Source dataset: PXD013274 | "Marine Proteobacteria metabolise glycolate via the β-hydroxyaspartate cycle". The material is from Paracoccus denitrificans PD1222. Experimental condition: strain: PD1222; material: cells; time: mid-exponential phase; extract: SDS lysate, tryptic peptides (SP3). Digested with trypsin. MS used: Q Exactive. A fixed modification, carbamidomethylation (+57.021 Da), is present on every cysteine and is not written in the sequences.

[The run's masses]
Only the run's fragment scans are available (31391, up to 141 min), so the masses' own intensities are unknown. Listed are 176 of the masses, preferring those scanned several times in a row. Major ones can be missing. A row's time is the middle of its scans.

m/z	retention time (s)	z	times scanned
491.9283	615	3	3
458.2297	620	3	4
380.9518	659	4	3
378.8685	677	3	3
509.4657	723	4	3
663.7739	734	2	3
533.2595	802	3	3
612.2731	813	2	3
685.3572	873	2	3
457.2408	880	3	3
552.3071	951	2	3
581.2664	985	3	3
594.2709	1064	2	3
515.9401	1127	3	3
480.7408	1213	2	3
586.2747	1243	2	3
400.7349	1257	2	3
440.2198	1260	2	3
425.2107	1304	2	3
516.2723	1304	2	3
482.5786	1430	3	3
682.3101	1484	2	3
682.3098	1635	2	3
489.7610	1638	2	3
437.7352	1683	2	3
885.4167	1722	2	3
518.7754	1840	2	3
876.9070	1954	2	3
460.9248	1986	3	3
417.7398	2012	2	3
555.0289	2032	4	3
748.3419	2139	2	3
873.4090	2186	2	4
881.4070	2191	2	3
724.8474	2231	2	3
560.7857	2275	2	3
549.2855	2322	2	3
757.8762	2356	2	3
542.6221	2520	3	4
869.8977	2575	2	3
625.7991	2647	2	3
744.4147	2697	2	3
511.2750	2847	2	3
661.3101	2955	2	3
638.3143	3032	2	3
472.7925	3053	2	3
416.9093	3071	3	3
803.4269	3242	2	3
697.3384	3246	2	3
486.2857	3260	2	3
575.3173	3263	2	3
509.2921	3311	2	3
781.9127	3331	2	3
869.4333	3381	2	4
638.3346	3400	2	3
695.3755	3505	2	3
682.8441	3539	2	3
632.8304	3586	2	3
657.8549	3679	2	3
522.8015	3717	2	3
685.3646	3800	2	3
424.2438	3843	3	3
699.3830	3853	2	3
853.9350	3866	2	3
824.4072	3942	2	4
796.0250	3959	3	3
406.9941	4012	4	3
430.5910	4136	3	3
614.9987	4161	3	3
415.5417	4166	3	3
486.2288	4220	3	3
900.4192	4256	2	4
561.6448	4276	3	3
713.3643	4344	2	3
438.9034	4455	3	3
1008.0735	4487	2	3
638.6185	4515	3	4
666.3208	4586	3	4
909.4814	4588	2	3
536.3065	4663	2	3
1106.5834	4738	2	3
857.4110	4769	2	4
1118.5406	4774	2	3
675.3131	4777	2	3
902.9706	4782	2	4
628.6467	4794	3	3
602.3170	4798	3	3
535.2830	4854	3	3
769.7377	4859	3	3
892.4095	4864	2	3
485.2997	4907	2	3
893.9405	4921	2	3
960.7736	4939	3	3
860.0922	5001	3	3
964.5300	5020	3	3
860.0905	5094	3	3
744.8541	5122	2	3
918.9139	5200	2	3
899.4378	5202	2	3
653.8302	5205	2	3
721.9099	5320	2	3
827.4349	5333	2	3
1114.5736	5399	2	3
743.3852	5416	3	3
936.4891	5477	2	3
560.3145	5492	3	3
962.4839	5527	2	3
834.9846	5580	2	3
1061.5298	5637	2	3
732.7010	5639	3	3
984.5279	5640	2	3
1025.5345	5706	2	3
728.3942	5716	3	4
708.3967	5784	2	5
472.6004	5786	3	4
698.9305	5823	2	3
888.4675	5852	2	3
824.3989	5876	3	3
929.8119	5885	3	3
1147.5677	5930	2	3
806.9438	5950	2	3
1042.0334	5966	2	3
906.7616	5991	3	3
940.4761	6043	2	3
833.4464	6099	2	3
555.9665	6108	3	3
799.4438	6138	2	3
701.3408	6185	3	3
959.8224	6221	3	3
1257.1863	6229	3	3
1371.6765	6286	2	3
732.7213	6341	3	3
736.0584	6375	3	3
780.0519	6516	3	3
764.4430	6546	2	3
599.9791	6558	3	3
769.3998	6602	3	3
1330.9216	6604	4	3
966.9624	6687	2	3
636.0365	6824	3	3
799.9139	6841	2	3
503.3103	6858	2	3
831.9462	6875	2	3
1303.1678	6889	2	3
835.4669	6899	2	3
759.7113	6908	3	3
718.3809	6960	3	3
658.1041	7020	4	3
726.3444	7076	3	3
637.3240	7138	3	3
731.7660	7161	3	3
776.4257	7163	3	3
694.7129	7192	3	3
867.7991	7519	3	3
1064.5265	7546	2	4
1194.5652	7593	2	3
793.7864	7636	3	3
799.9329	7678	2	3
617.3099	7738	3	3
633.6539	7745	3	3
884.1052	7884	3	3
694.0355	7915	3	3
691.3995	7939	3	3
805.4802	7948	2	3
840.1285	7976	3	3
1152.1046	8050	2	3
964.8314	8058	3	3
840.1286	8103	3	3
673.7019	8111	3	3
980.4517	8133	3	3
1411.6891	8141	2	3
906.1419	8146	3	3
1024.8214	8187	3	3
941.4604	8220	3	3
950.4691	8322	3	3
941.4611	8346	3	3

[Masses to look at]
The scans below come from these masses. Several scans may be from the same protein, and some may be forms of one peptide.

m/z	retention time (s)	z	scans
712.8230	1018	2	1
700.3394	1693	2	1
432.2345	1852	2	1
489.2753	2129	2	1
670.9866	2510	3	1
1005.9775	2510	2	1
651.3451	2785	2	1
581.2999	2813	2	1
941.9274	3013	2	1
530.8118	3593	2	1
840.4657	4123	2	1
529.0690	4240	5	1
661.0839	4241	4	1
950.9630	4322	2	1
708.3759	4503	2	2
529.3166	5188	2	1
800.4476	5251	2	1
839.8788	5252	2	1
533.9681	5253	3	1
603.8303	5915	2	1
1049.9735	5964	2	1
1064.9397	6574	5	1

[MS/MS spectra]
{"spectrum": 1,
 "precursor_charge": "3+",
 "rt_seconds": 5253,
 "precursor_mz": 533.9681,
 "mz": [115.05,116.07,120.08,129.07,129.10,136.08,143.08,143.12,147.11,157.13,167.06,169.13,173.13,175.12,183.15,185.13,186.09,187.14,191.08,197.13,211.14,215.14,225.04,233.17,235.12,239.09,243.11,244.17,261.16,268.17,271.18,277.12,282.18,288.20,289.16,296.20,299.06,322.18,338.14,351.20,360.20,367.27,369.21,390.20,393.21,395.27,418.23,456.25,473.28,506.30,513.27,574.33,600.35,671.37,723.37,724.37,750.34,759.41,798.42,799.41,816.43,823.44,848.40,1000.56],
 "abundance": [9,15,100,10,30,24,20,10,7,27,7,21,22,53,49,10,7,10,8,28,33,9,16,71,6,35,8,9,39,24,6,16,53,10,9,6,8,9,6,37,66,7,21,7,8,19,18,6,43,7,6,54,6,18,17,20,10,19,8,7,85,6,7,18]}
Call: LFEPIAIGGQTLANR [99%]
Source protein: NADH:flavin oxidoreductase/NADH oxidase (Pden_0720, A1AZY8)
Identified fragments: {"115.05": "int. GG", "120.08": "imm(F)", "157.13": "int. IA-CO", "175.12": "y1", "183.15": "int. PI-CO", "185.13": "int. IA", "186.09": "int. GQ", "187.14": "int. TL-CO", "197.13": "int. TL-H2O", "211.14": "int. PI", "215.14": "int. TL", "233.17": "a2", "243.11": "int. GGQ", "261.16": "b2", "277.12": "int. FE", "282.18": "int. PIA", "289.16": "y2", "360.20": "y3", "390.20": "b3", "395.27": "int. PIAI", "456.25": "y4-NH3", "473.28": "y4", "574.33": "y5", "600.35": "b5", "671.37": "b6", "759.41": "y7", "798.42": "y8-H2O", "799.41": "y8-NH3", "816.43": "y8", "1000.56": "y10"}

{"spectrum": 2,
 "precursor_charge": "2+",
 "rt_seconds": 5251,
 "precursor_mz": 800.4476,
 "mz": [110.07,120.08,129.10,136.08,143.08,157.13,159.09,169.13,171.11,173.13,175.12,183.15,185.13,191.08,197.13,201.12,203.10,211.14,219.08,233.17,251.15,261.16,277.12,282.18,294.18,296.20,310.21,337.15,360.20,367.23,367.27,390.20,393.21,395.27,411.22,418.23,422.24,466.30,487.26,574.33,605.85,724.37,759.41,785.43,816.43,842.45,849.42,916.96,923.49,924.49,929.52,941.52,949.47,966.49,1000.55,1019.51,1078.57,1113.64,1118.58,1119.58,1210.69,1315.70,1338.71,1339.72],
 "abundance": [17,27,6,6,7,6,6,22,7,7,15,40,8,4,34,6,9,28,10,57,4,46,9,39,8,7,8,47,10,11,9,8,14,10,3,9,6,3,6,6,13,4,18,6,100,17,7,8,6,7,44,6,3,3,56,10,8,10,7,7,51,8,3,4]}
The same neutral mass as scan 1, in a different charge state and at about the same time. Recurring here: that scan's b2, b3, y1, y3, y5, y7, y8 and y10.
Call: LFEPIAIGGQTLANR [99%]
Source protein: NADH:flavin oxidoreductase/NADH oxidase (Pden_0720, A1AZY8)
Identified fragments: {"120.08": "imm(F)", "157.13": "int. IA-CO", "171.11": "int. IG", "175.12": "y1", "183.15": "int. PI-CO", "185.13": "int. IA", "211.14": "int. PI", "233.17": "a2", "261.16": "b2", "277.12": "int. FE", "282.18": "int. PIA", "360.20": "y3", "390.20": "b3", "395.27": "int. PIAI", "411.22": "int. EPIA", "487.26": "b4", "574.33": "y5", "605.85": "y12(2+)", "759.41": "y7", "816.43": "y8", "929.52": "y9", "1000.55": "y10", "1113.64": "y11", "1210.69": "y12", "1339.72": "y13"}

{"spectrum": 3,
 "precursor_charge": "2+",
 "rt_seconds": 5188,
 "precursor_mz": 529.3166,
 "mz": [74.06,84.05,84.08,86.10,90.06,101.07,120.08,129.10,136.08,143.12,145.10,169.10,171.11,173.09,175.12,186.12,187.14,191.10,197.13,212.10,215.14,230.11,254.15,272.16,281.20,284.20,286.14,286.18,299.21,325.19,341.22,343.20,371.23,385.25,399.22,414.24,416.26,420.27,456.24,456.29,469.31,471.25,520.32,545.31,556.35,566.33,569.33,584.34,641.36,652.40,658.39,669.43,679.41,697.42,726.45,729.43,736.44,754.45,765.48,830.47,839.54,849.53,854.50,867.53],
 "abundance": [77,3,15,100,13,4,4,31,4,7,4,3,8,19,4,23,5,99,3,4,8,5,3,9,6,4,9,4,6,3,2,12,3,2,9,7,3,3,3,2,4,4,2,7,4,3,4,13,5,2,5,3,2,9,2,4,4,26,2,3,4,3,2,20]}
Call: GKLDGLLGLTA [99%]
Source protein: Glutaredoxin (Pden_2586, A1B579)
Identified fragments: {"74.06": "imm(T)", "84.08": "imm(K-NH3)", "86.10": "imm(L/I)", "90.06": "y1", "143.12": "int. GL-CO", "169.10": "b2-NH3", "171.11": "int. GL", "173.09": "y2-H2O", "186.12": "b2", "187.14": "int. LT-CO", "191.10": "y2", "197.13": "int. LT-H2O", "215.14": "int. LT", "254.15": "int. GLT-H2O", "272.16": "int. GLT", "281.20": "b3-H2O", "284.20": "int. GLL", "286.14": "int. LDG", "286.18": "y3-H2O", "299.21": "b3", "341.22": "int. GLLG", "343.20": "y4-H2O", "385.25": "int. LGLT", "399.22": "int. LDGL", "414.24": "b4", "471.25": "b5", "520.32": "precursor-H2O(2+)", "556.35": "a6", "566.33": "b6-H2O", "584.34": "b6", "669.43": "a7", "679.41": "b7-H2O", "697.42": "b7", "726.45": "a8", "736.44": "b8-H2O", "754.45": "b8", "839.54": "a9", "854.50": "y9-H2O", "867.53": "b9"}
Apparently also in the isolation window: GATLIGDGATALEQIR [z=3] - y1 175.12, b3 230.11, y3 416.26, y4 545.31, y5 658.39, y6 729.43, y7 830.47

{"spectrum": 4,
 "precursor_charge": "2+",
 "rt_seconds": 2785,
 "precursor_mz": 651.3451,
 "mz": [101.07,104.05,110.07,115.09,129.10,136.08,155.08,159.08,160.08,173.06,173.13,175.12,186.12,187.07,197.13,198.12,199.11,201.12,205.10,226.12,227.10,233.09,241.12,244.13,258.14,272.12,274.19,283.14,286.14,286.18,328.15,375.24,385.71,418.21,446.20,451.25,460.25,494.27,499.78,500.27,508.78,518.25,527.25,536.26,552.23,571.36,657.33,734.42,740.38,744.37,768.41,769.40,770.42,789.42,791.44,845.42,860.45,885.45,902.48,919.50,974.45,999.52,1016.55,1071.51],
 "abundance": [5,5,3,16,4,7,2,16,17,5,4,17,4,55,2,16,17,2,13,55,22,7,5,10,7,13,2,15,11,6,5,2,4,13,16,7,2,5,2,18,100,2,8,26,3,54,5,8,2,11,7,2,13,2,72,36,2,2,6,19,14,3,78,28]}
Call: DAVPQGYPVTVR [99%]
Source protein: NADH:flavin oxidoreductase/NADH oxidase (Pden_0720, A1AZY8)
Identified fragments: {"101.07": "imm(Q)", "136.08": "imm(Y)", "159.08": "a2", "173.13": "int. VT-CO", "175.12": "y1", "187.07": "b2", "197.13": "int. VP", "198.12": "int. PQ-CO", "201.12": "int. VT", "226.12": "int. PQ", "258.14": "a3", "274.19": "y2", "283.14": "int. PQG", "286.14": "b3", "375.24": "y3", "446.20": "int. PQGY", "451.25": "y8-H2O(2+)", "460.25": "y8(2+)", "499.78": "y9-H2O(2+)", "500.27": "y9-NH3(2+)", "508.78": "y9(2+)", "571.36": "y5", "734.42": "y6", "791.44": "y7", "902.48": "y8-NH3", "919.50": "y8", "999.52": "y9-NH3", "1016.55": "y9"}
Apparently also in the isolation window: MTPETSYFATR [z=2] - b2 233.09, y4 494.27, y5 657.33, y6 744.37, y7 845.42, y8 974.45, y9 1071.51

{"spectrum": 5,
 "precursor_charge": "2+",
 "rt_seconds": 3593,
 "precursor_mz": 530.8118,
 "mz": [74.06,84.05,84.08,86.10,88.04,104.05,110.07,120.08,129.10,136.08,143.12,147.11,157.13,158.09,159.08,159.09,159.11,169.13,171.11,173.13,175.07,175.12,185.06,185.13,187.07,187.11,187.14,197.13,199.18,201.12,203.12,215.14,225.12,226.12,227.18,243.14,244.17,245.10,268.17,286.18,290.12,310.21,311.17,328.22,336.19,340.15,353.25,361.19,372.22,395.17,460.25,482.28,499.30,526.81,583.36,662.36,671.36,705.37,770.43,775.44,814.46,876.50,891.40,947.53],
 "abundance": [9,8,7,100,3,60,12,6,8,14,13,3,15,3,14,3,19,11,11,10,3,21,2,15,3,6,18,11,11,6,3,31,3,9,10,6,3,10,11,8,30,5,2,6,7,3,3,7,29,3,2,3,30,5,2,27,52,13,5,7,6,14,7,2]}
Call: LATLYPNLR [99%]
Source protein: Uncharacterized protein (Pden_2792, A1B5T2)
Identified fragments: {"74.06": "imm(T)", "86.10": "imm(L/I)", "136.08": "imm(Y)", "157.13": "a2", "158.09": "y1-NH3", "175.12": "y1", "185.13": "b2", "268.17": "b3-H2O", "286.18": "b3", "482.28": "y4-NH3", "499.30": "y4", "662.36": "y5", "775.44": "y6", "876.50": "y7", "947.53": "y8"}

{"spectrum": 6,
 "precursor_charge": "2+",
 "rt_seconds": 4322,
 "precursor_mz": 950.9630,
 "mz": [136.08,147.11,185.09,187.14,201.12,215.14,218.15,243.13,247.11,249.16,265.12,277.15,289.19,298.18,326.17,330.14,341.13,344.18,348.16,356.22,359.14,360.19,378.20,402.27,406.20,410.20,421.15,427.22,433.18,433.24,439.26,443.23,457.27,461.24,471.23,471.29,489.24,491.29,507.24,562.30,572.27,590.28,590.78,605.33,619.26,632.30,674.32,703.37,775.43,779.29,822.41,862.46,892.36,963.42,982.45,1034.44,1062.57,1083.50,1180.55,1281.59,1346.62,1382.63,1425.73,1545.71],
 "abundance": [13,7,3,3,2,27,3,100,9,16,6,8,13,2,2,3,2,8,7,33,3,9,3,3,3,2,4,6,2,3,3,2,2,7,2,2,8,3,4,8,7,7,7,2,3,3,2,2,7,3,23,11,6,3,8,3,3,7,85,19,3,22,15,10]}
Call: IEIYTTPTCPYCIAAK [99%]
Source protein: Glutaredoxin (Pden_2586, A1B579)
Identified fragments: {"136.08": "imm(Y)", "147.11": "y1", "201.12": "y2-NH3", "215.14": "a2", "218.15": "y2", "243.13": "b2", "247.11": "int. YT-H2O", "249.16": "int. IY-CO", "265.12": "int. YT", "277.15": "int. IY", "289.19": "y3", "341.13": "int. PTC-H2O", "356.22": "b3", "359.14": "int. PTC", "360.19": "int. IYT-H2O", "378.20": "int. IYT", "402.27": "y4", "406.20": "int. EIY", "421.15": "int. CPY", "507.24": "int. EIYT", "562.30": "y5", "590.78": "y10(2+)", "619.26": "int. PTCPY", "632.30": "y11-H2O(2+)", "703.37": "b6-H2O", "779.29": "int. PTCPYC", "822.41": "y7", "982.45": "y8", "1083.50": "y9", "1180.55": "y10", "1281.59": "y11", "1382.63": "y12", "1545.71": "y13"}

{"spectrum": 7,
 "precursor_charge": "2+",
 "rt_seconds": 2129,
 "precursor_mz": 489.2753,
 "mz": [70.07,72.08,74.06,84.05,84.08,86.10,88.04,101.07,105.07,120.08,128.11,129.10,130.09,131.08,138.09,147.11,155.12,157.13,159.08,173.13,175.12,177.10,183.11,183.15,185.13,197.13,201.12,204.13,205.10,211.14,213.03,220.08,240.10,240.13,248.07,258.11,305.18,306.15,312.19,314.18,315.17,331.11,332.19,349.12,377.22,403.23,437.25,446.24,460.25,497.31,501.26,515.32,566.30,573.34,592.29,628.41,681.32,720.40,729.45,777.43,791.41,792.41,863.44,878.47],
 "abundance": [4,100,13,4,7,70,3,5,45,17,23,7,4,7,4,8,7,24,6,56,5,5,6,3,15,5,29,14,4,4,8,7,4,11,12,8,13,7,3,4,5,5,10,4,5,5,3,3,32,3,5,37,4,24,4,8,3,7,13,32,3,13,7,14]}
Call: VTGFLGAQGK [90%]
Identified fragments: {"72.08": "imm(V)", "74.06": "imm(T)", "84.05": "imm(Q-NH3)", "84.08": "imm(K-NH3)", "86.10": "imm(L/I)", "101.07": "imm(Q)", "120.08": "imm(F)", "129.10": "y1-H2O", "130.09": "y1-NH3", "131.08": "int. TG-CO", "147.11": "y1", "159.08": "int. TG", "173.13": "a2", "177.10": "int. GF-CO", "183.11": "b2-H2O", "201.12": "b2", "204.13": "y2", "205.10": "int. GF", "240.13": "b3-H2O", "306.15": "int. TGF", "314.18": "y3-H2O", "315.17": "y3-NH3", "332.19": "y3", "403.23": "y4", "460.25": "y5", "573.34": "y6", "720.40": "y7", "777.43": "y8", "878.47": "y9"}
Apparently also in the isolation window: KGDTVVDADEYVR [z=3] - y1 175.12, y3 437.25, b5 501.26, y4 566.30, y5 681.32

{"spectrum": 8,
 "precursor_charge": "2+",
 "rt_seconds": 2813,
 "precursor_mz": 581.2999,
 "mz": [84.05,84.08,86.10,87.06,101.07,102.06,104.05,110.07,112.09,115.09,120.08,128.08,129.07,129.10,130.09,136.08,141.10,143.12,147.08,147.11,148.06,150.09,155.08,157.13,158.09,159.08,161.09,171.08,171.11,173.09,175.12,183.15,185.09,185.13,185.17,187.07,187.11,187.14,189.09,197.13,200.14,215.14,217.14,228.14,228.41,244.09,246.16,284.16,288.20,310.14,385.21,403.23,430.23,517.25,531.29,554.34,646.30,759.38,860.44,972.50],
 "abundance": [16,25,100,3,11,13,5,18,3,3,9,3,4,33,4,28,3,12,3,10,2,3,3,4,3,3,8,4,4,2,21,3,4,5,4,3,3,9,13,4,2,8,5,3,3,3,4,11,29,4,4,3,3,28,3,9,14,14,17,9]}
Call: TSLTIEPMNR [99%]
Source protein: Hydroxypyruvate isomerase (Pden_3899, A1B8X1)
Identified fragments: {"84.05": "imm(E-H2O)", "86.10": "imm(L/I)", "87.06": "imm(N)", "102.06": "imm(E)", "104.05": "imm(M)", "112.09": "imm(R-NH3)", "158.09": "y1-NH3", "161.09": "a2", "171.08": "b2-H2O", "175.12": "y1", "187.14": "int. LT-CO", "189.09": "b2", "197.13": "int. LT-H2O", "215.14": "int. LT", "284.16": "b3-H2O", "385.21": "b4-H2O", "517.25": "y4", "646.30": "y5", "759.38": "y6", "860.44": "y7"}

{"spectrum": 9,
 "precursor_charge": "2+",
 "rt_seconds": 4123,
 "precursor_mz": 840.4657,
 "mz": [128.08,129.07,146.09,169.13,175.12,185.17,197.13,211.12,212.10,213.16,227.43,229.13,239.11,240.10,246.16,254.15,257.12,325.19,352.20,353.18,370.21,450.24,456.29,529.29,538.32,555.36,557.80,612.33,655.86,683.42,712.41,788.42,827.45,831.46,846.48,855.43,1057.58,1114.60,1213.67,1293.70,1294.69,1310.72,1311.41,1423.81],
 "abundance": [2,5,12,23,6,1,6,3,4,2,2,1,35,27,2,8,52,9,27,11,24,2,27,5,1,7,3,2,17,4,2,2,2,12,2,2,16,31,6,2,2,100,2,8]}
Call: QQIPVGPNYQVPLAR [99%]
Source protein: NADH:flavin oxidoreductase/NADH oxidase (Pden_0720, A1AZY8)
Identified fragments: {"169.13": "int. PV-CO", "175.12": "y1", "197.13": "int. PV", "212.10": "int. PN", "229.13": "a2", "239.11": "b2-H2O", "240.10": "b2-NH3", "246.16": "y2", "254.15": "int. PVG", "257.12": "b2", "325.19": "int. QVP", "352.20": "b3-H2O", "353.18": "b3-NH3", "370.21": "b3", "450.24": "b4-NH3", "456.29": "y4", "529.29": "y9(2+)", "555.36": "y5", "557.80": "y10(2+)", "655.86": "y12(2+)", "683.42": "y6", "712.41": "y13(2+)", "831.46": "precursor-H2O(2+)", "846.48": "y7", "1057.58": "y9", "1114.60": "y10", "1213.67": "y11", "1293.70": "y12-NH3", "1310.72": "y12", "1423.81": "y13"}

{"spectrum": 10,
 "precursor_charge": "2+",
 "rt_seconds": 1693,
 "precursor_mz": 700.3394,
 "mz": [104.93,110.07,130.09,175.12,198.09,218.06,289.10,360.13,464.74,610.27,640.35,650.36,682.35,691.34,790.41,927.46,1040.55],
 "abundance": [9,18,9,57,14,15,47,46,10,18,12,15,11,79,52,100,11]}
Call: GCAAIHVSSGGLDR [99%]
Source protein: NADH:flavin oxidoreductase/NADH oxidase (Pden_0720, A1AZY8)
Identified fragments: {"110.07": "imm(H)", "175.12": "y1", "218.06": "b2", "289.10": "b3", "360.13": "b4", "610.27": "b6", "691.34": "y7", "790.41": "y8", "927.46": "y9", "1040.55": "y10"}

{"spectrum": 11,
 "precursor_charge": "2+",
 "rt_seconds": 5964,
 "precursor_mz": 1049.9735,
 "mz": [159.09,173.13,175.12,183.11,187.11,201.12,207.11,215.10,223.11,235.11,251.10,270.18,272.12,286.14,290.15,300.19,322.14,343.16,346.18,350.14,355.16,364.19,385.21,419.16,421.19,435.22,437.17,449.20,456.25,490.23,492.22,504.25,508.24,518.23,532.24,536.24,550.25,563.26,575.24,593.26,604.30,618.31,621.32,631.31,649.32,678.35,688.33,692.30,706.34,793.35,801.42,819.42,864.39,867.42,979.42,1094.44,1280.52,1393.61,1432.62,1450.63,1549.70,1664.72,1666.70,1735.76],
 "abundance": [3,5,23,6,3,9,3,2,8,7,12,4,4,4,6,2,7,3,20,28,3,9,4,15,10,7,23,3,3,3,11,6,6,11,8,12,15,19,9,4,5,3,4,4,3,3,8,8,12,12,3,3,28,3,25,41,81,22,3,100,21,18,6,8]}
Call: ISYADVGLWDDATEAAMDR [99%]
Source protein: NADH:flavin oxidoreductase/NADH oxidase (Pden_0720, A1AZY8)
Identified fragments: {"159.09": "imm(W)", "173.13": "a2", "175.12": "y1", "183.11": "b2-H2O", "187.11": "int. DV-CO", "201.12": "b2", "207.11": "int. YA-CO", "215.10": "int. DV", "223.11": "int. SY-CO", "235.11": "int. YA", "251.10": "int. SY", "270.18": "int. VGL", "272.12": "int. DVG", "286.14": "int. ADV", "290.15": "y2", "322.14": "int. SYA", "343.16": "int. ADVG", "346.18": "b3-H2O", "350.14": "int. YAD", "364.19": "b3", "385.21": "int. DVGL", "421.19": "y3", "435.22": "b4", "437.17": "int. SYAD", "449.20": "int. YADV", "492.22": "y4", "532.24": "b5-H2O", "550.25": "b5", "563.26": "y5", "621.32": "a6", "631.31": "b6-H2O", "649.32": "b6", "688.33": "b7-H2O", "692.30": "y6", "706.34": "b7", "793.35": "y7", "801.42": "b8-H2O", "819.42": "b8", "864.39": "y8", "979.42": "y9", "1094.44": "y10", "1280.52": "y11", "1393.61": "y12", "1432.62": "y13-H2O", "1450.63": "y13", "1549.70": "y14", "1664.72": "y15", "1735.76": "y16"}

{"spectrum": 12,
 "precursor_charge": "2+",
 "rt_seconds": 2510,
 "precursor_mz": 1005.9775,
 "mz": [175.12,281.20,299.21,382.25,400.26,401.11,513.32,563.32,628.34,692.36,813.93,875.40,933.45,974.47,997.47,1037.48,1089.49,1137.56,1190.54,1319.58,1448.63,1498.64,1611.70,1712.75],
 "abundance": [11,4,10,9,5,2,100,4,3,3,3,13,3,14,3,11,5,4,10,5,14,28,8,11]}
Call: KGITYEETDVSCDPQLR [99%]
Source protein: Glutaredoxin (Pden_2586, A1B579)
Identified fragments: {"175.12": "y1", "281.20": "b3-H2O", "299.21": "b3", "382.25": "b4-H2O", "400.26": "b4", "513.32": "y4", "563.32": "b5", "628.34": "y5", "692.36": "b6", "875.40": "y7", "974.47": "y8", "997.47": "precursor-NH3(2+)", "1037.48": "b9", "1089.49": "y9", "1190.54": "y10", "1319.58": "y11", "1448.63": "y12", "1498.64": "b13", "1611.70": "y13", "1712.75": "y14"}

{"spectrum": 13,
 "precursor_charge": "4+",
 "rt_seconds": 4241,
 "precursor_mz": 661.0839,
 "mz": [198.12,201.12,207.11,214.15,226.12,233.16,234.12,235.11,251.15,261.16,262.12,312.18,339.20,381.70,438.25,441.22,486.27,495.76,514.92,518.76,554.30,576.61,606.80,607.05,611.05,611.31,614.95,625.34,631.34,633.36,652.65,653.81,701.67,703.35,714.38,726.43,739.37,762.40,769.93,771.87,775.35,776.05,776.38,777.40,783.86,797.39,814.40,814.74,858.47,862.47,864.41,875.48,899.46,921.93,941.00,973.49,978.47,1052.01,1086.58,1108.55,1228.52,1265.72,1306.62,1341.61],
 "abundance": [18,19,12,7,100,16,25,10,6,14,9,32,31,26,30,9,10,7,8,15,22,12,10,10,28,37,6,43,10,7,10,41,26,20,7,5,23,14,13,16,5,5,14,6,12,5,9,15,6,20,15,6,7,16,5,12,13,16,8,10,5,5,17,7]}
Call: TVPQIFIDGQHVGGSDDLHALEHR [99%]
Source protein: Glutaredoxin (Pden_2586, A1B579)
Identified fragments: {"198.12": "int. PQ-CO", "201.12": "b2", "226.12": "int. PQ", "233.16": "int. IF-CO", "251.15": "int. LH", "261.16": "int. IF", "312.18": "y2", "339.20": "int. PQI", "381.70": "y6(2+)", "438.25": "y7(2+)", "441.22": "y3", "486.27": "int. PQIF", "495.76": "y8(2+)", "514.92": "y14(3+)", "554.30": "y4", "576.61": "y16(3+)", "611.05": "y22(4+)", "611.31": "y22(4+) 13C", "614.95": "y17(3+)", "625.34": "y5", "652.65": "y18(3+)", "653.81": "y12(2+)", "701.67": "y19(3+)", "703.35": "y13(2+)", "714.38": "int. PQIFID", "739.37": "y20(3+)", "762.40": "y6", "771.87": "y14(2+)", "814.40": "y22(3+)", "814.74": "y22(3+) 13C", "864.41": "y16(2+)", "875.48": "y7", "921.93": "y17(2+)", "973.49": "y8-NH3", "978.47": "y18(2+)", "1052.01": "y19(2+)", "1108.55": "y20(2+)", "1306.62": "y12"}

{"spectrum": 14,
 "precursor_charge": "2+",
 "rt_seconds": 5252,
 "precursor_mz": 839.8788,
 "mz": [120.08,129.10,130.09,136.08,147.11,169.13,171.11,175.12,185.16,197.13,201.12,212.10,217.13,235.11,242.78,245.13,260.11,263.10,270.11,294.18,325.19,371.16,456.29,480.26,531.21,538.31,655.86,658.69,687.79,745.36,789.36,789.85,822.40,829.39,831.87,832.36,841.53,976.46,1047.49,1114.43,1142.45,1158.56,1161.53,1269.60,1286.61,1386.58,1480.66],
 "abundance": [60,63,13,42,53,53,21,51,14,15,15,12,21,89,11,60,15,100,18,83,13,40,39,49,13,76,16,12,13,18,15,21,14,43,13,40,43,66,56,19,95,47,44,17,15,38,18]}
Call: TPGDFNAFSFDAAYR [99%]
Source protein: HipA domain protein (Pden_1548, A1B2A4)
Identified fragments: {"120.08": "imm(F)", "136.08": "imm(Y)", "171.11": "a2", "175.12": "y1", "270.11": "int. PGD", "371.16": "b4", "480.26": "y4", "789.36": "y14(2+)", "789.85": "y14(2+) 13C", "829.39": "y7", "832.36": "b8-H2O", "976.46": "y8", "1047.49": "y9", "1161.53": "y10", "1480.66": "y13"}

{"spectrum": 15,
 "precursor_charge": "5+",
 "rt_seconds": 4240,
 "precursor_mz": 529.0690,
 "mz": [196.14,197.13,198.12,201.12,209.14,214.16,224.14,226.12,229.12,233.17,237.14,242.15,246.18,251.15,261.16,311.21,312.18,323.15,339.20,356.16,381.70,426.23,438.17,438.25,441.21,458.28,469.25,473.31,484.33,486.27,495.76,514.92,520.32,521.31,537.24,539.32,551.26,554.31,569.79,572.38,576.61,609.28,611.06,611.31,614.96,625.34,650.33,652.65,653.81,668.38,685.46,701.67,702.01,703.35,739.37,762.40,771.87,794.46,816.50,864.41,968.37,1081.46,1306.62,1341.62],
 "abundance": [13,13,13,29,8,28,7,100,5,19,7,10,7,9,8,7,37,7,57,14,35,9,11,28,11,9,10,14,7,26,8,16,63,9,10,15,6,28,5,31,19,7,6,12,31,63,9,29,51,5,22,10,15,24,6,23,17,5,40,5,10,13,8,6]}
Same neutral mass as scan 13, in a different charge state and at about the same time. The peaks in common include that scan's y14(2+), y14(3+), y16(2+), y16(3+), y17(3+), y18(3+), y19(3+) and y20(3+).
Call: TVPQIFIDGQHVGGSDDLHALEHR [99%]
Source protein: Glutaredoxin (Pden_2586, A1B579)
Identified fragments: {"197.13": "int. VP", "198.12": "int. PQ-CO", "201.12": "b2", "209.14": "int. HV-CO", "226.12": "int. PQ", "229.12": "int. ID", "233.17": "int. IF-CO", "237.14": "int. HV", "251.15": "int. LH", "261.16": "int. IF", "312.18": "y2", "323.15": "int. GQH", "339.20": "int. PQI", "381.70": "y6(2+)", "426.23": "b4", "438.17": "int. DGQH", "438.25": "y7(2+)", "495.76": "y8(2+)", "514.92": "y14(3+)", "521.31": "b5-H2O", "539.32": "b5", "554.31": "y4", "576.61": "y16(3+)", "614.96": "y17(3+)", "625.34": "y5", "652.65": "y18(3+)", "653.81": "y12(2+)", "668.38": "b6-H2O", "701.67": "y19(3+)", "702.01": "y19(3+) 13C", "703.35": "y13(2+)", "739.37": "y20(3+)", "762.40": "y6", "771.87": "y14(2+)", "864.41": "y16(2+)", "1306.62": "y12"}
Apparently also in the isolation window: QIMLVQVVK [z=2] - b2 242.15, y2 246.18, y4 473.31, b4 486.27, y5 572.38, y6 685.46, y7 816.50

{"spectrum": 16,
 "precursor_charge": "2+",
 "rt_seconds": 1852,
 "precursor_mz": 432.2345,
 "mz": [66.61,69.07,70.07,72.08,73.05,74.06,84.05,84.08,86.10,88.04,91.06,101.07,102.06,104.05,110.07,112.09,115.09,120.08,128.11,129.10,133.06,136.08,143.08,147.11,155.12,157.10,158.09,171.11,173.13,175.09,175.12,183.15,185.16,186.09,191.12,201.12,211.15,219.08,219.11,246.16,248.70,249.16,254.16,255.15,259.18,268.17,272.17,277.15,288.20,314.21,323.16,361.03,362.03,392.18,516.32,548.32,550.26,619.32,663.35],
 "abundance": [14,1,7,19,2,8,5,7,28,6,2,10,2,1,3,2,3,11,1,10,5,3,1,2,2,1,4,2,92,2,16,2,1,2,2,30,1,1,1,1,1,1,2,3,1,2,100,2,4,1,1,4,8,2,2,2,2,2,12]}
Call: TVLYDPR [95%]
Source protein: NADH:flavin oxidoreductase/NADH oxidase (Pden_0720, A1AZY8)
Identified fragments: {"70.07": "imm(P)", "72.08": "imm(V)", "74.06": "a1", "86.10": "imm(L/I)", "88.04": "imm(D)", "112.09": "imm(R-NH3)", "136.08": "imm(Y)", "158.09": "y1-NH3", "173.13": "a2", "175.12": "y1", "201.12": "b2", "249.16": "int. LY-CO", "254.16": "y2-H2O", "255.15": "y2-NH3", "272.17": "y2", "277.15": "int. LY", "314.21": "b3", "392.18": "int. LYD", "550.26": "y4", "663.35": "y5"}

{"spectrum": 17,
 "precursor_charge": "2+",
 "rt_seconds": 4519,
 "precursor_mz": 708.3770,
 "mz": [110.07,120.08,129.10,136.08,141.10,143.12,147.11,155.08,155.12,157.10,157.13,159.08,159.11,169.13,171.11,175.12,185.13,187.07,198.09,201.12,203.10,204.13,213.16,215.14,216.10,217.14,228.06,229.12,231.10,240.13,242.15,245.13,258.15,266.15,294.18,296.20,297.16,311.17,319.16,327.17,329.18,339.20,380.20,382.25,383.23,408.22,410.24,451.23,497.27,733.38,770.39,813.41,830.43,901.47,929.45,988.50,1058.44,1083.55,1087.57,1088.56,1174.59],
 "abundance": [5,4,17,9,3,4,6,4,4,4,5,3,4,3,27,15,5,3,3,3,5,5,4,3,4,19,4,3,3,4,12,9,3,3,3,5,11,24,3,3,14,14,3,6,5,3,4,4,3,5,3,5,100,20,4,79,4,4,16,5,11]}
Call: LGASVSAPPQFWR [99%]
Source protein: NADH:flavin oxidoreductase/NADH oxidase (Pden_0720, A1AZY8)
Identified fragments: {"120.08": "imm(F)", "143.12": "a2", "159.08": "int. AS", "171.11": "b2", "175.12": "y1", "198.09": "int. GAS-H2O", "216.10": "int. GAS", "240.13": "int. ASV-H2O", "242.15": "b3", "258.15": "int. ASV", "266.15": "int. APP", "311.17": "b4-H2O", "329.18": "b4", "410.24": "b5-H2O", "451.23": "y7(2+)", "497.27": "b6-H2O", "733.38": "y5", "813.41": "y6-NH3", "830.43": "y6", "901.47": "y7", "988.50": "y8", "1087.57": "y9", "1174.59": "y10"}

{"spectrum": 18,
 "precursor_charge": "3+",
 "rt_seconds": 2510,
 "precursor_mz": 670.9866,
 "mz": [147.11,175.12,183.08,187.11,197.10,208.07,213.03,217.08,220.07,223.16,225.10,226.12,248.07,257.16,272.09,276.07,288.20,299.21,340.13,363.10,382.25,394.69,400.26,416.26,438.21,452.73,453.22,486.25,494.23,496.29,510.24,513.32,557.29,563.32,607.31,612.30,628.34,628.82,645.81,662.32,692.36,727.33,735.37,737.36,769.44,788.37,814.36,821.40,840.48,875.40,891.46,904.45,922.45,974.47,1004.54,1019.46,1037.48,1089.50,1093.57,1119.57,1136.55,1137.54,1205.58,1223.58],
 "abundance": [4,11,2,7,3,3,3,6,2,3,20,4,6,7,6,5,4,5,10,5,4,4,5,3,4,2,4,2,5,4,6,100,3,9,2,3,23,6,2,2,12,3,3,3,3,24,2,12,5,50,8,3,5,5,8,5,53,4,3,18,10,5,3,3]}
The same neutral mass as scan 12, in a different charge state and at about the same time. Shared peaks include that scan's b6, b9, y1, y4, y5, y7, y8 and y9.
Call: KGITYEETDVSCDPQLR [99%]
Source protein: Glutaredoxin (Pden_2586, A1B579)
Identified fragments: {"175.12": "y1", "187.11": "int. VS", "217.08": "int. TD", "220.07": "int. SC-CO", "226.12": "int. PQ", "248.07": "int. SC", "257.16": "y4(2+)", "276.07": "int. CD", "288.20": "y2", "299.21": "b3", "363.10": "int. SCD", "382.25": "b4-H2O", "394.69": "y6(2+)", "400.26": "b4", "416.26": "y3", "438.21": "y7(2+)", "452.73": "b8-H2O(2+)", "453.22": "b8-NH3(2+)", "496.29": "y4-NH3", "510.24": "b9-H2O(2+)", "513.32": "y4", "563.32": "b5", "628.34": "y5", "692.36": "b6", "788.37": "y6", "821.40": "b7", "875.40": "y7", "904.45": "b8-H2O", "922.45": "b8", "974.47": "y8", "1019.46": "b9-H2O", "1037.48": "b9", "1089.50": "y9", "1136.55": "b10", "1205.58": "b11-H2O", "1223.58": "b11"}

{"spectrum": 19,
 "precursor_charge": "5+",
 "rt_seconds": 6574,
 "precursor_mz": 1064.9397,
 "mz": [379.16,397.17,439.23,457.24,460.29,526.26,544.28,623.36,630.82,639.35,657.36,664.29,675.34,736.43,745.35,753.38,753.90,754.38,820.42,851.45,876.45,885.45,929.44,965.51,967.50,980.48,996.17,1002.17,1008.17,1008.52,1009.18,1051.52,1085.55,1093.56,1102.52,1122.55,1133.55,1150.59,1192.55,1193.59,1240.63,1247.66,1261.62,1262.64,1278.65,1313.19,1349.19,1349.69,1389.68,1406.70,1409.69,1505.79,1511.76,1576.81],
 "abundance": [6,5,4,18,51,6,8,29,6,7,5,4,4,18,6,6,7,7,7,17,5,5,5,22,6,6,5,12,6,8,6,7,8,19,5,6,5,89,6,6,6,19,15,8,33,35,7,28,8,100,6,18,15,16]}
Call: none found

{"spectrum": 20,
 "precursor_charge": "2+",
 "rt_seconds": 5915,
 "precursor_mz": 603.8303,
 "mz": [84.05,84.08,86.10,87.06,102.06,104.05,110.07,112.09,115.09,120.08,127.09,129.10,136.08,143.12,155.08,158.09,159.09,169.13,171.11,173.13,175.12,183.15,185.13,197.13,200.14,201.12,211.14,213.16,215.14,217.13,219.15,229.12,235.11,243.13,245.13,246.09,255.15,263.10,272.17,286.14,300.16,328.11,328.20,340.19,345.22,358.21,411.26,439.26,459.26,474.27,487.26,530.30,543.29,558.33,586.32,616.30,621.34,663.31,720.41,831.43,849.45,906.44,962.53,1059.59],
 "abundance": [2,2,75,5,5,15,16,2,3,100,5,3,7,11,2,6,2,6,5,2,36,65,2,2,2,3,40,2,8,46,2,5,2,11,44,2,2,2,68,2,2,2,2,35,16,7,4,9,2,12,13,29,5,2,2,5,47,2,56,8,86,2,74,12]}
Call: FPLEVFEAVR [99%]
Source protein: NADH:flavin oxidoreductase/NADH oxidase (Pden_0720, A1AZY8)
Identified fragments: {"84.05": "imm(E-H2O)", "86.10": "imm(L/I)", "102.06": "imm(E)", "112.09": "imm(R-NH3)", "120.08": "imm(F)", "143.12": "int. AV-CO", "158.09": "y1-NH3", "171.11": "int. AV", "175.12": "y1", "183.15": "int. PL-CO", "201.12": "int. EV-CO", "211.14": "int. PL", "215.14": "int. LE-CO", "217.13": "a2", "229.12": "int. EV", "243.13": "int. LE", "245.13": "b2", "300.16": "int. EAV", "328.20": "y3-NH3", "340.19": "int. PLE", "345.22": "y3", "358.21": "b3", "439.26": "int. PLEV", "459.26": "a4", "474.27": "y4", "487.26": "b4", "530.30": "y9(2+)", "558.33": "a5", "586.32": "b5", "621.34": "y5", "720.41": "y6", "831.43": "y7-H2O", "849.45": "y7", "962.53": "y8", "1059.59": "y9"}

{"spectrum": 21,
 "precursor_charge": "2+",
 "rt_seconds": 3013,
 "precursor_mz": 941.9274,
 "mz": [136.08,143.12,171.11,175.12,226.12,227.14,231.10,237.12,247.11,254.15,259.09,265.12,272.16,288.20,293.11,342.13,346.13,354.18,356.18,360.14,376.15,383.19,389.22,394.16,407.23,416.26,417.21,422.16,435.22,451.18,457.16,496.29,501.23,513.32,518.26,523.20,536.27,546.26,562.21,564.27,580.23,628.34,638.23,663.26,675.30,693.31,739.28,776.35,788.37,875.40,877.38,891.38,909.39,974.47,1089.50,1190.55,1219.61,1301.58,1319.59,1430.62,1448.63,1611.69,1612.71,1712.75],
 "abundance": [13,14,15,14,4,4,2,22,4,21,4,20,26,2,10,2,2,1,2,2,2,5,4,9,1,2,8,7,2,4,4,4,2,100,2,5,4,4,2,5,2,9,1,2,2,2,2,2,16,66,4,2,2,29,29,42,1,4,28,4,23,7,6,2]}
Compared with scan 18, this peptide measures about 128.10 Da lighter. The peaks in common include scan 18's y2, y3, y4, y5, y6, y7, y8 and y9. Moved by the same mass: scan 18's b3 to 171.11 (b2 here), b4 to 272.16 (b3 here), b5 to 435.22 (b4 here), b6 to 564.27 (b5 here), b7 to 693.31 (b6 here).
Call: GITYEETDVSCDPQLR [99%]
Source protein: Glutaredoxin (Pden_2586, A1B579)
Identified fragments: {"136.08": "imm(Y)", "143.12": "a2", "171.11": "b2", "175.12": "y1", "226.12": "int. PQ", "231.10": "int. ET", "237.12": "int. TY-CO", "247.11": "int. TY-H2O", "254.15": "b3-H2O", "259.09": "int. EE", "265.12": "int. TY", "272.16": "b3", "288.20": "y2", "293.11": "int. YE", "342.13": "int. EET-H2O", "346.13": "int. ETD", "360.14": "int. EET", "376.15": "int. TYE-H2O", "394.16": "int. TYE", "407.23": "a4", "416.26": "y3", "417.21": "b4-H2O", "422.16": "int. YEE", "435.22": "b4", "496.29": "y4-NH3", "513.32": "y4", "523.20": "int. TYEE", "536.27": "a5", "546.26": "b5-H2O", "564.27": "b5", "628.34": "y5", "675.30": "b6-H2O", "693.31": "b6", "776.35": "b7-H2O", "788.37": "y6", "875.40": "y7", "891.38": "b8-H2O", "909.39": "b8", "974.47": "y8", "1089.50": "y9", "1190.55": "y10", "1301.58": "y11-H2O", "1319.59": "y11", "1430.62": "y12-H2O", "1448.63": "y12", "1611.69": "y13", "1712.75": "y14"}

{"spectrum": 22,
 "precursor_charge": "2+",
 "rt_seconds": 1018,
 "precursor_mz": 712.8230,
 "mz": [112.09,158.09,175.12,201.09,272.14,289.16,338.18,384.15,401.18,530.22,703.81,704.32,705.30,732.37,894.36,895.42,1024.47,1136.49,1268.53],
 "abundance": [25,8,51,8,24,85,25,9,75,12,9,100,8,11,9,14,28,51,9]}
Call: REDEYGGSLENR [99%]
Source protein: NADH:flavin oxidoreductase/NADH oxidase (Pden_0720, A1AZY8)
Identified fragments: {"112.09": "imm(R-NH3)", "158.09": "y1-NH3", "175.12": "y1", "272.14": "y2-NH3", "289.16": "y2", "384.15": "b3-NH3", "401.18": "b3", "530.22": "b4", "703.81": "precursor-H2O(2+)", "704.32": "precursor-NH3(2+)", "732.37": "y7", "894.36": "b8", "895.42": "y8", "1024.47": "y9", "1136.49": "b10", "1268.53": "y11"}

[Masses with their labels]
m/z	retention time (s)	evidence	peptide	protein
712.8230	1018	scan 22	REDEYGGSLENR	NADH:flavin oxidoreductase/NADH oxidase (A1AZY8)
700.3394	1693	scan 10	GCAAIHVSSGGLDR	NADH:flavin oxidoreductase/NADH oxidase (A1AZY8)
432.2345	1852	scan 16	TVLYDPR	NADH:flavin oxidoreductase/NADH oxidase (A1AZY8)
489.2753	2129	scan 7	VTGFLGAQGK	-
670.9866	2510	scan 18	KGITYEETDVSCDPQLR	Glutaredoxin (A1B579)
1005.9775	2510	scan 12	KGITYEETDVSCDPQLR	Glutaredoxin (A1B579)
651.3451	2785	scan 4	DAVPQGYPVTVR	NADH:flavin oxidoreductase/NADH oxidase (A1AZY8)
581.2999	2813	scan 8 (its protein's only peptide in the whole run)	TSLTIEPMNR	Hydroxypyruvate isomerase (A1B8X1) (rests on one peptide)
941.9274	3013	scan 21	GITYEETDVSCDPQLR	Glutaredoxin (A1B579)
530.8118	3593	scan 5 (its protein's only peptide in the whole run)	LATLYPNLR	Uncharacterized protein (A1B5T2) (rests on one peptide)
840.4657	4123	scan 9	QQIPVGPNYQVPLAR	NADH:flavin oxidoreductase/NADH oxidase (A1AZY8)
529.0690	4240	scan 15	TVPQIFIDGQHVGGSDDLHALEHR	Glutaredoxin (A1B579)
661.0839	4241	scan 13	TVPQIFIDGQHVGGSDDLHALEHR	Glutaredoxin (A1B579)
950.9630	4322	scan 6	IEIYTTPTCPYCIAAK	Glutaredoxin (A1B579)
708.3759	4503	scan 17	LGASVSAPPQFWR	NADH:flavin oxidoreductase/NADH oxidase (A1AZY8)
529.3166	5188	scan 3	GKLDGLLGLTA	Glutaredoxin (A1B579)
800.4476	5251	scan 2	LFEPIAIGGQTLANR	NADH:flavin oxidoreductase/NADH oxidase (A1AZY8)
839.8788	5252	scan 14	TPGDFNAFSFDAAYR	HipA domain protein (A1B2A4)
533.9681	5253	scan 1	LFEPIAIGGQTLANR	NADH:flavin oxidoreductase/NADH oxidase (A1AZY8)
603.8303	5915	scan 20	FPLEVFEAVR	NADH:flavin oxidoreductase/NADH oxidase (A1AZY8)
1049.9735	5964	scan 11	ISYADVGLWDDATEAAMDR	NADH:flavin oxidoreductase/NADH oxidase (A1AZY8)
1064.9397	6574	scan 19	unknown	-

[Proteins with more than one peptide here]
- Scans 1, 2, 4, 9, 10, 11, 16, 17, 20 and 22: 9 peptides of NADH:flavin oxidoreductase/NADH oxidase (Pden_0720, A1AZY8). These scans cover residues 6-20, 68-86, 198-209, 212-233, 260-273, 275-289, 328-334 and 343-355 of its 367 residues.
- Scans 3, 6, 12, 13, 15, 18 and 21: 5 peptides of Glutaredoxin (Pden_2586, A1B579). These scans cover residues 5-20, 26-42 and 54-88 of its 88 residues.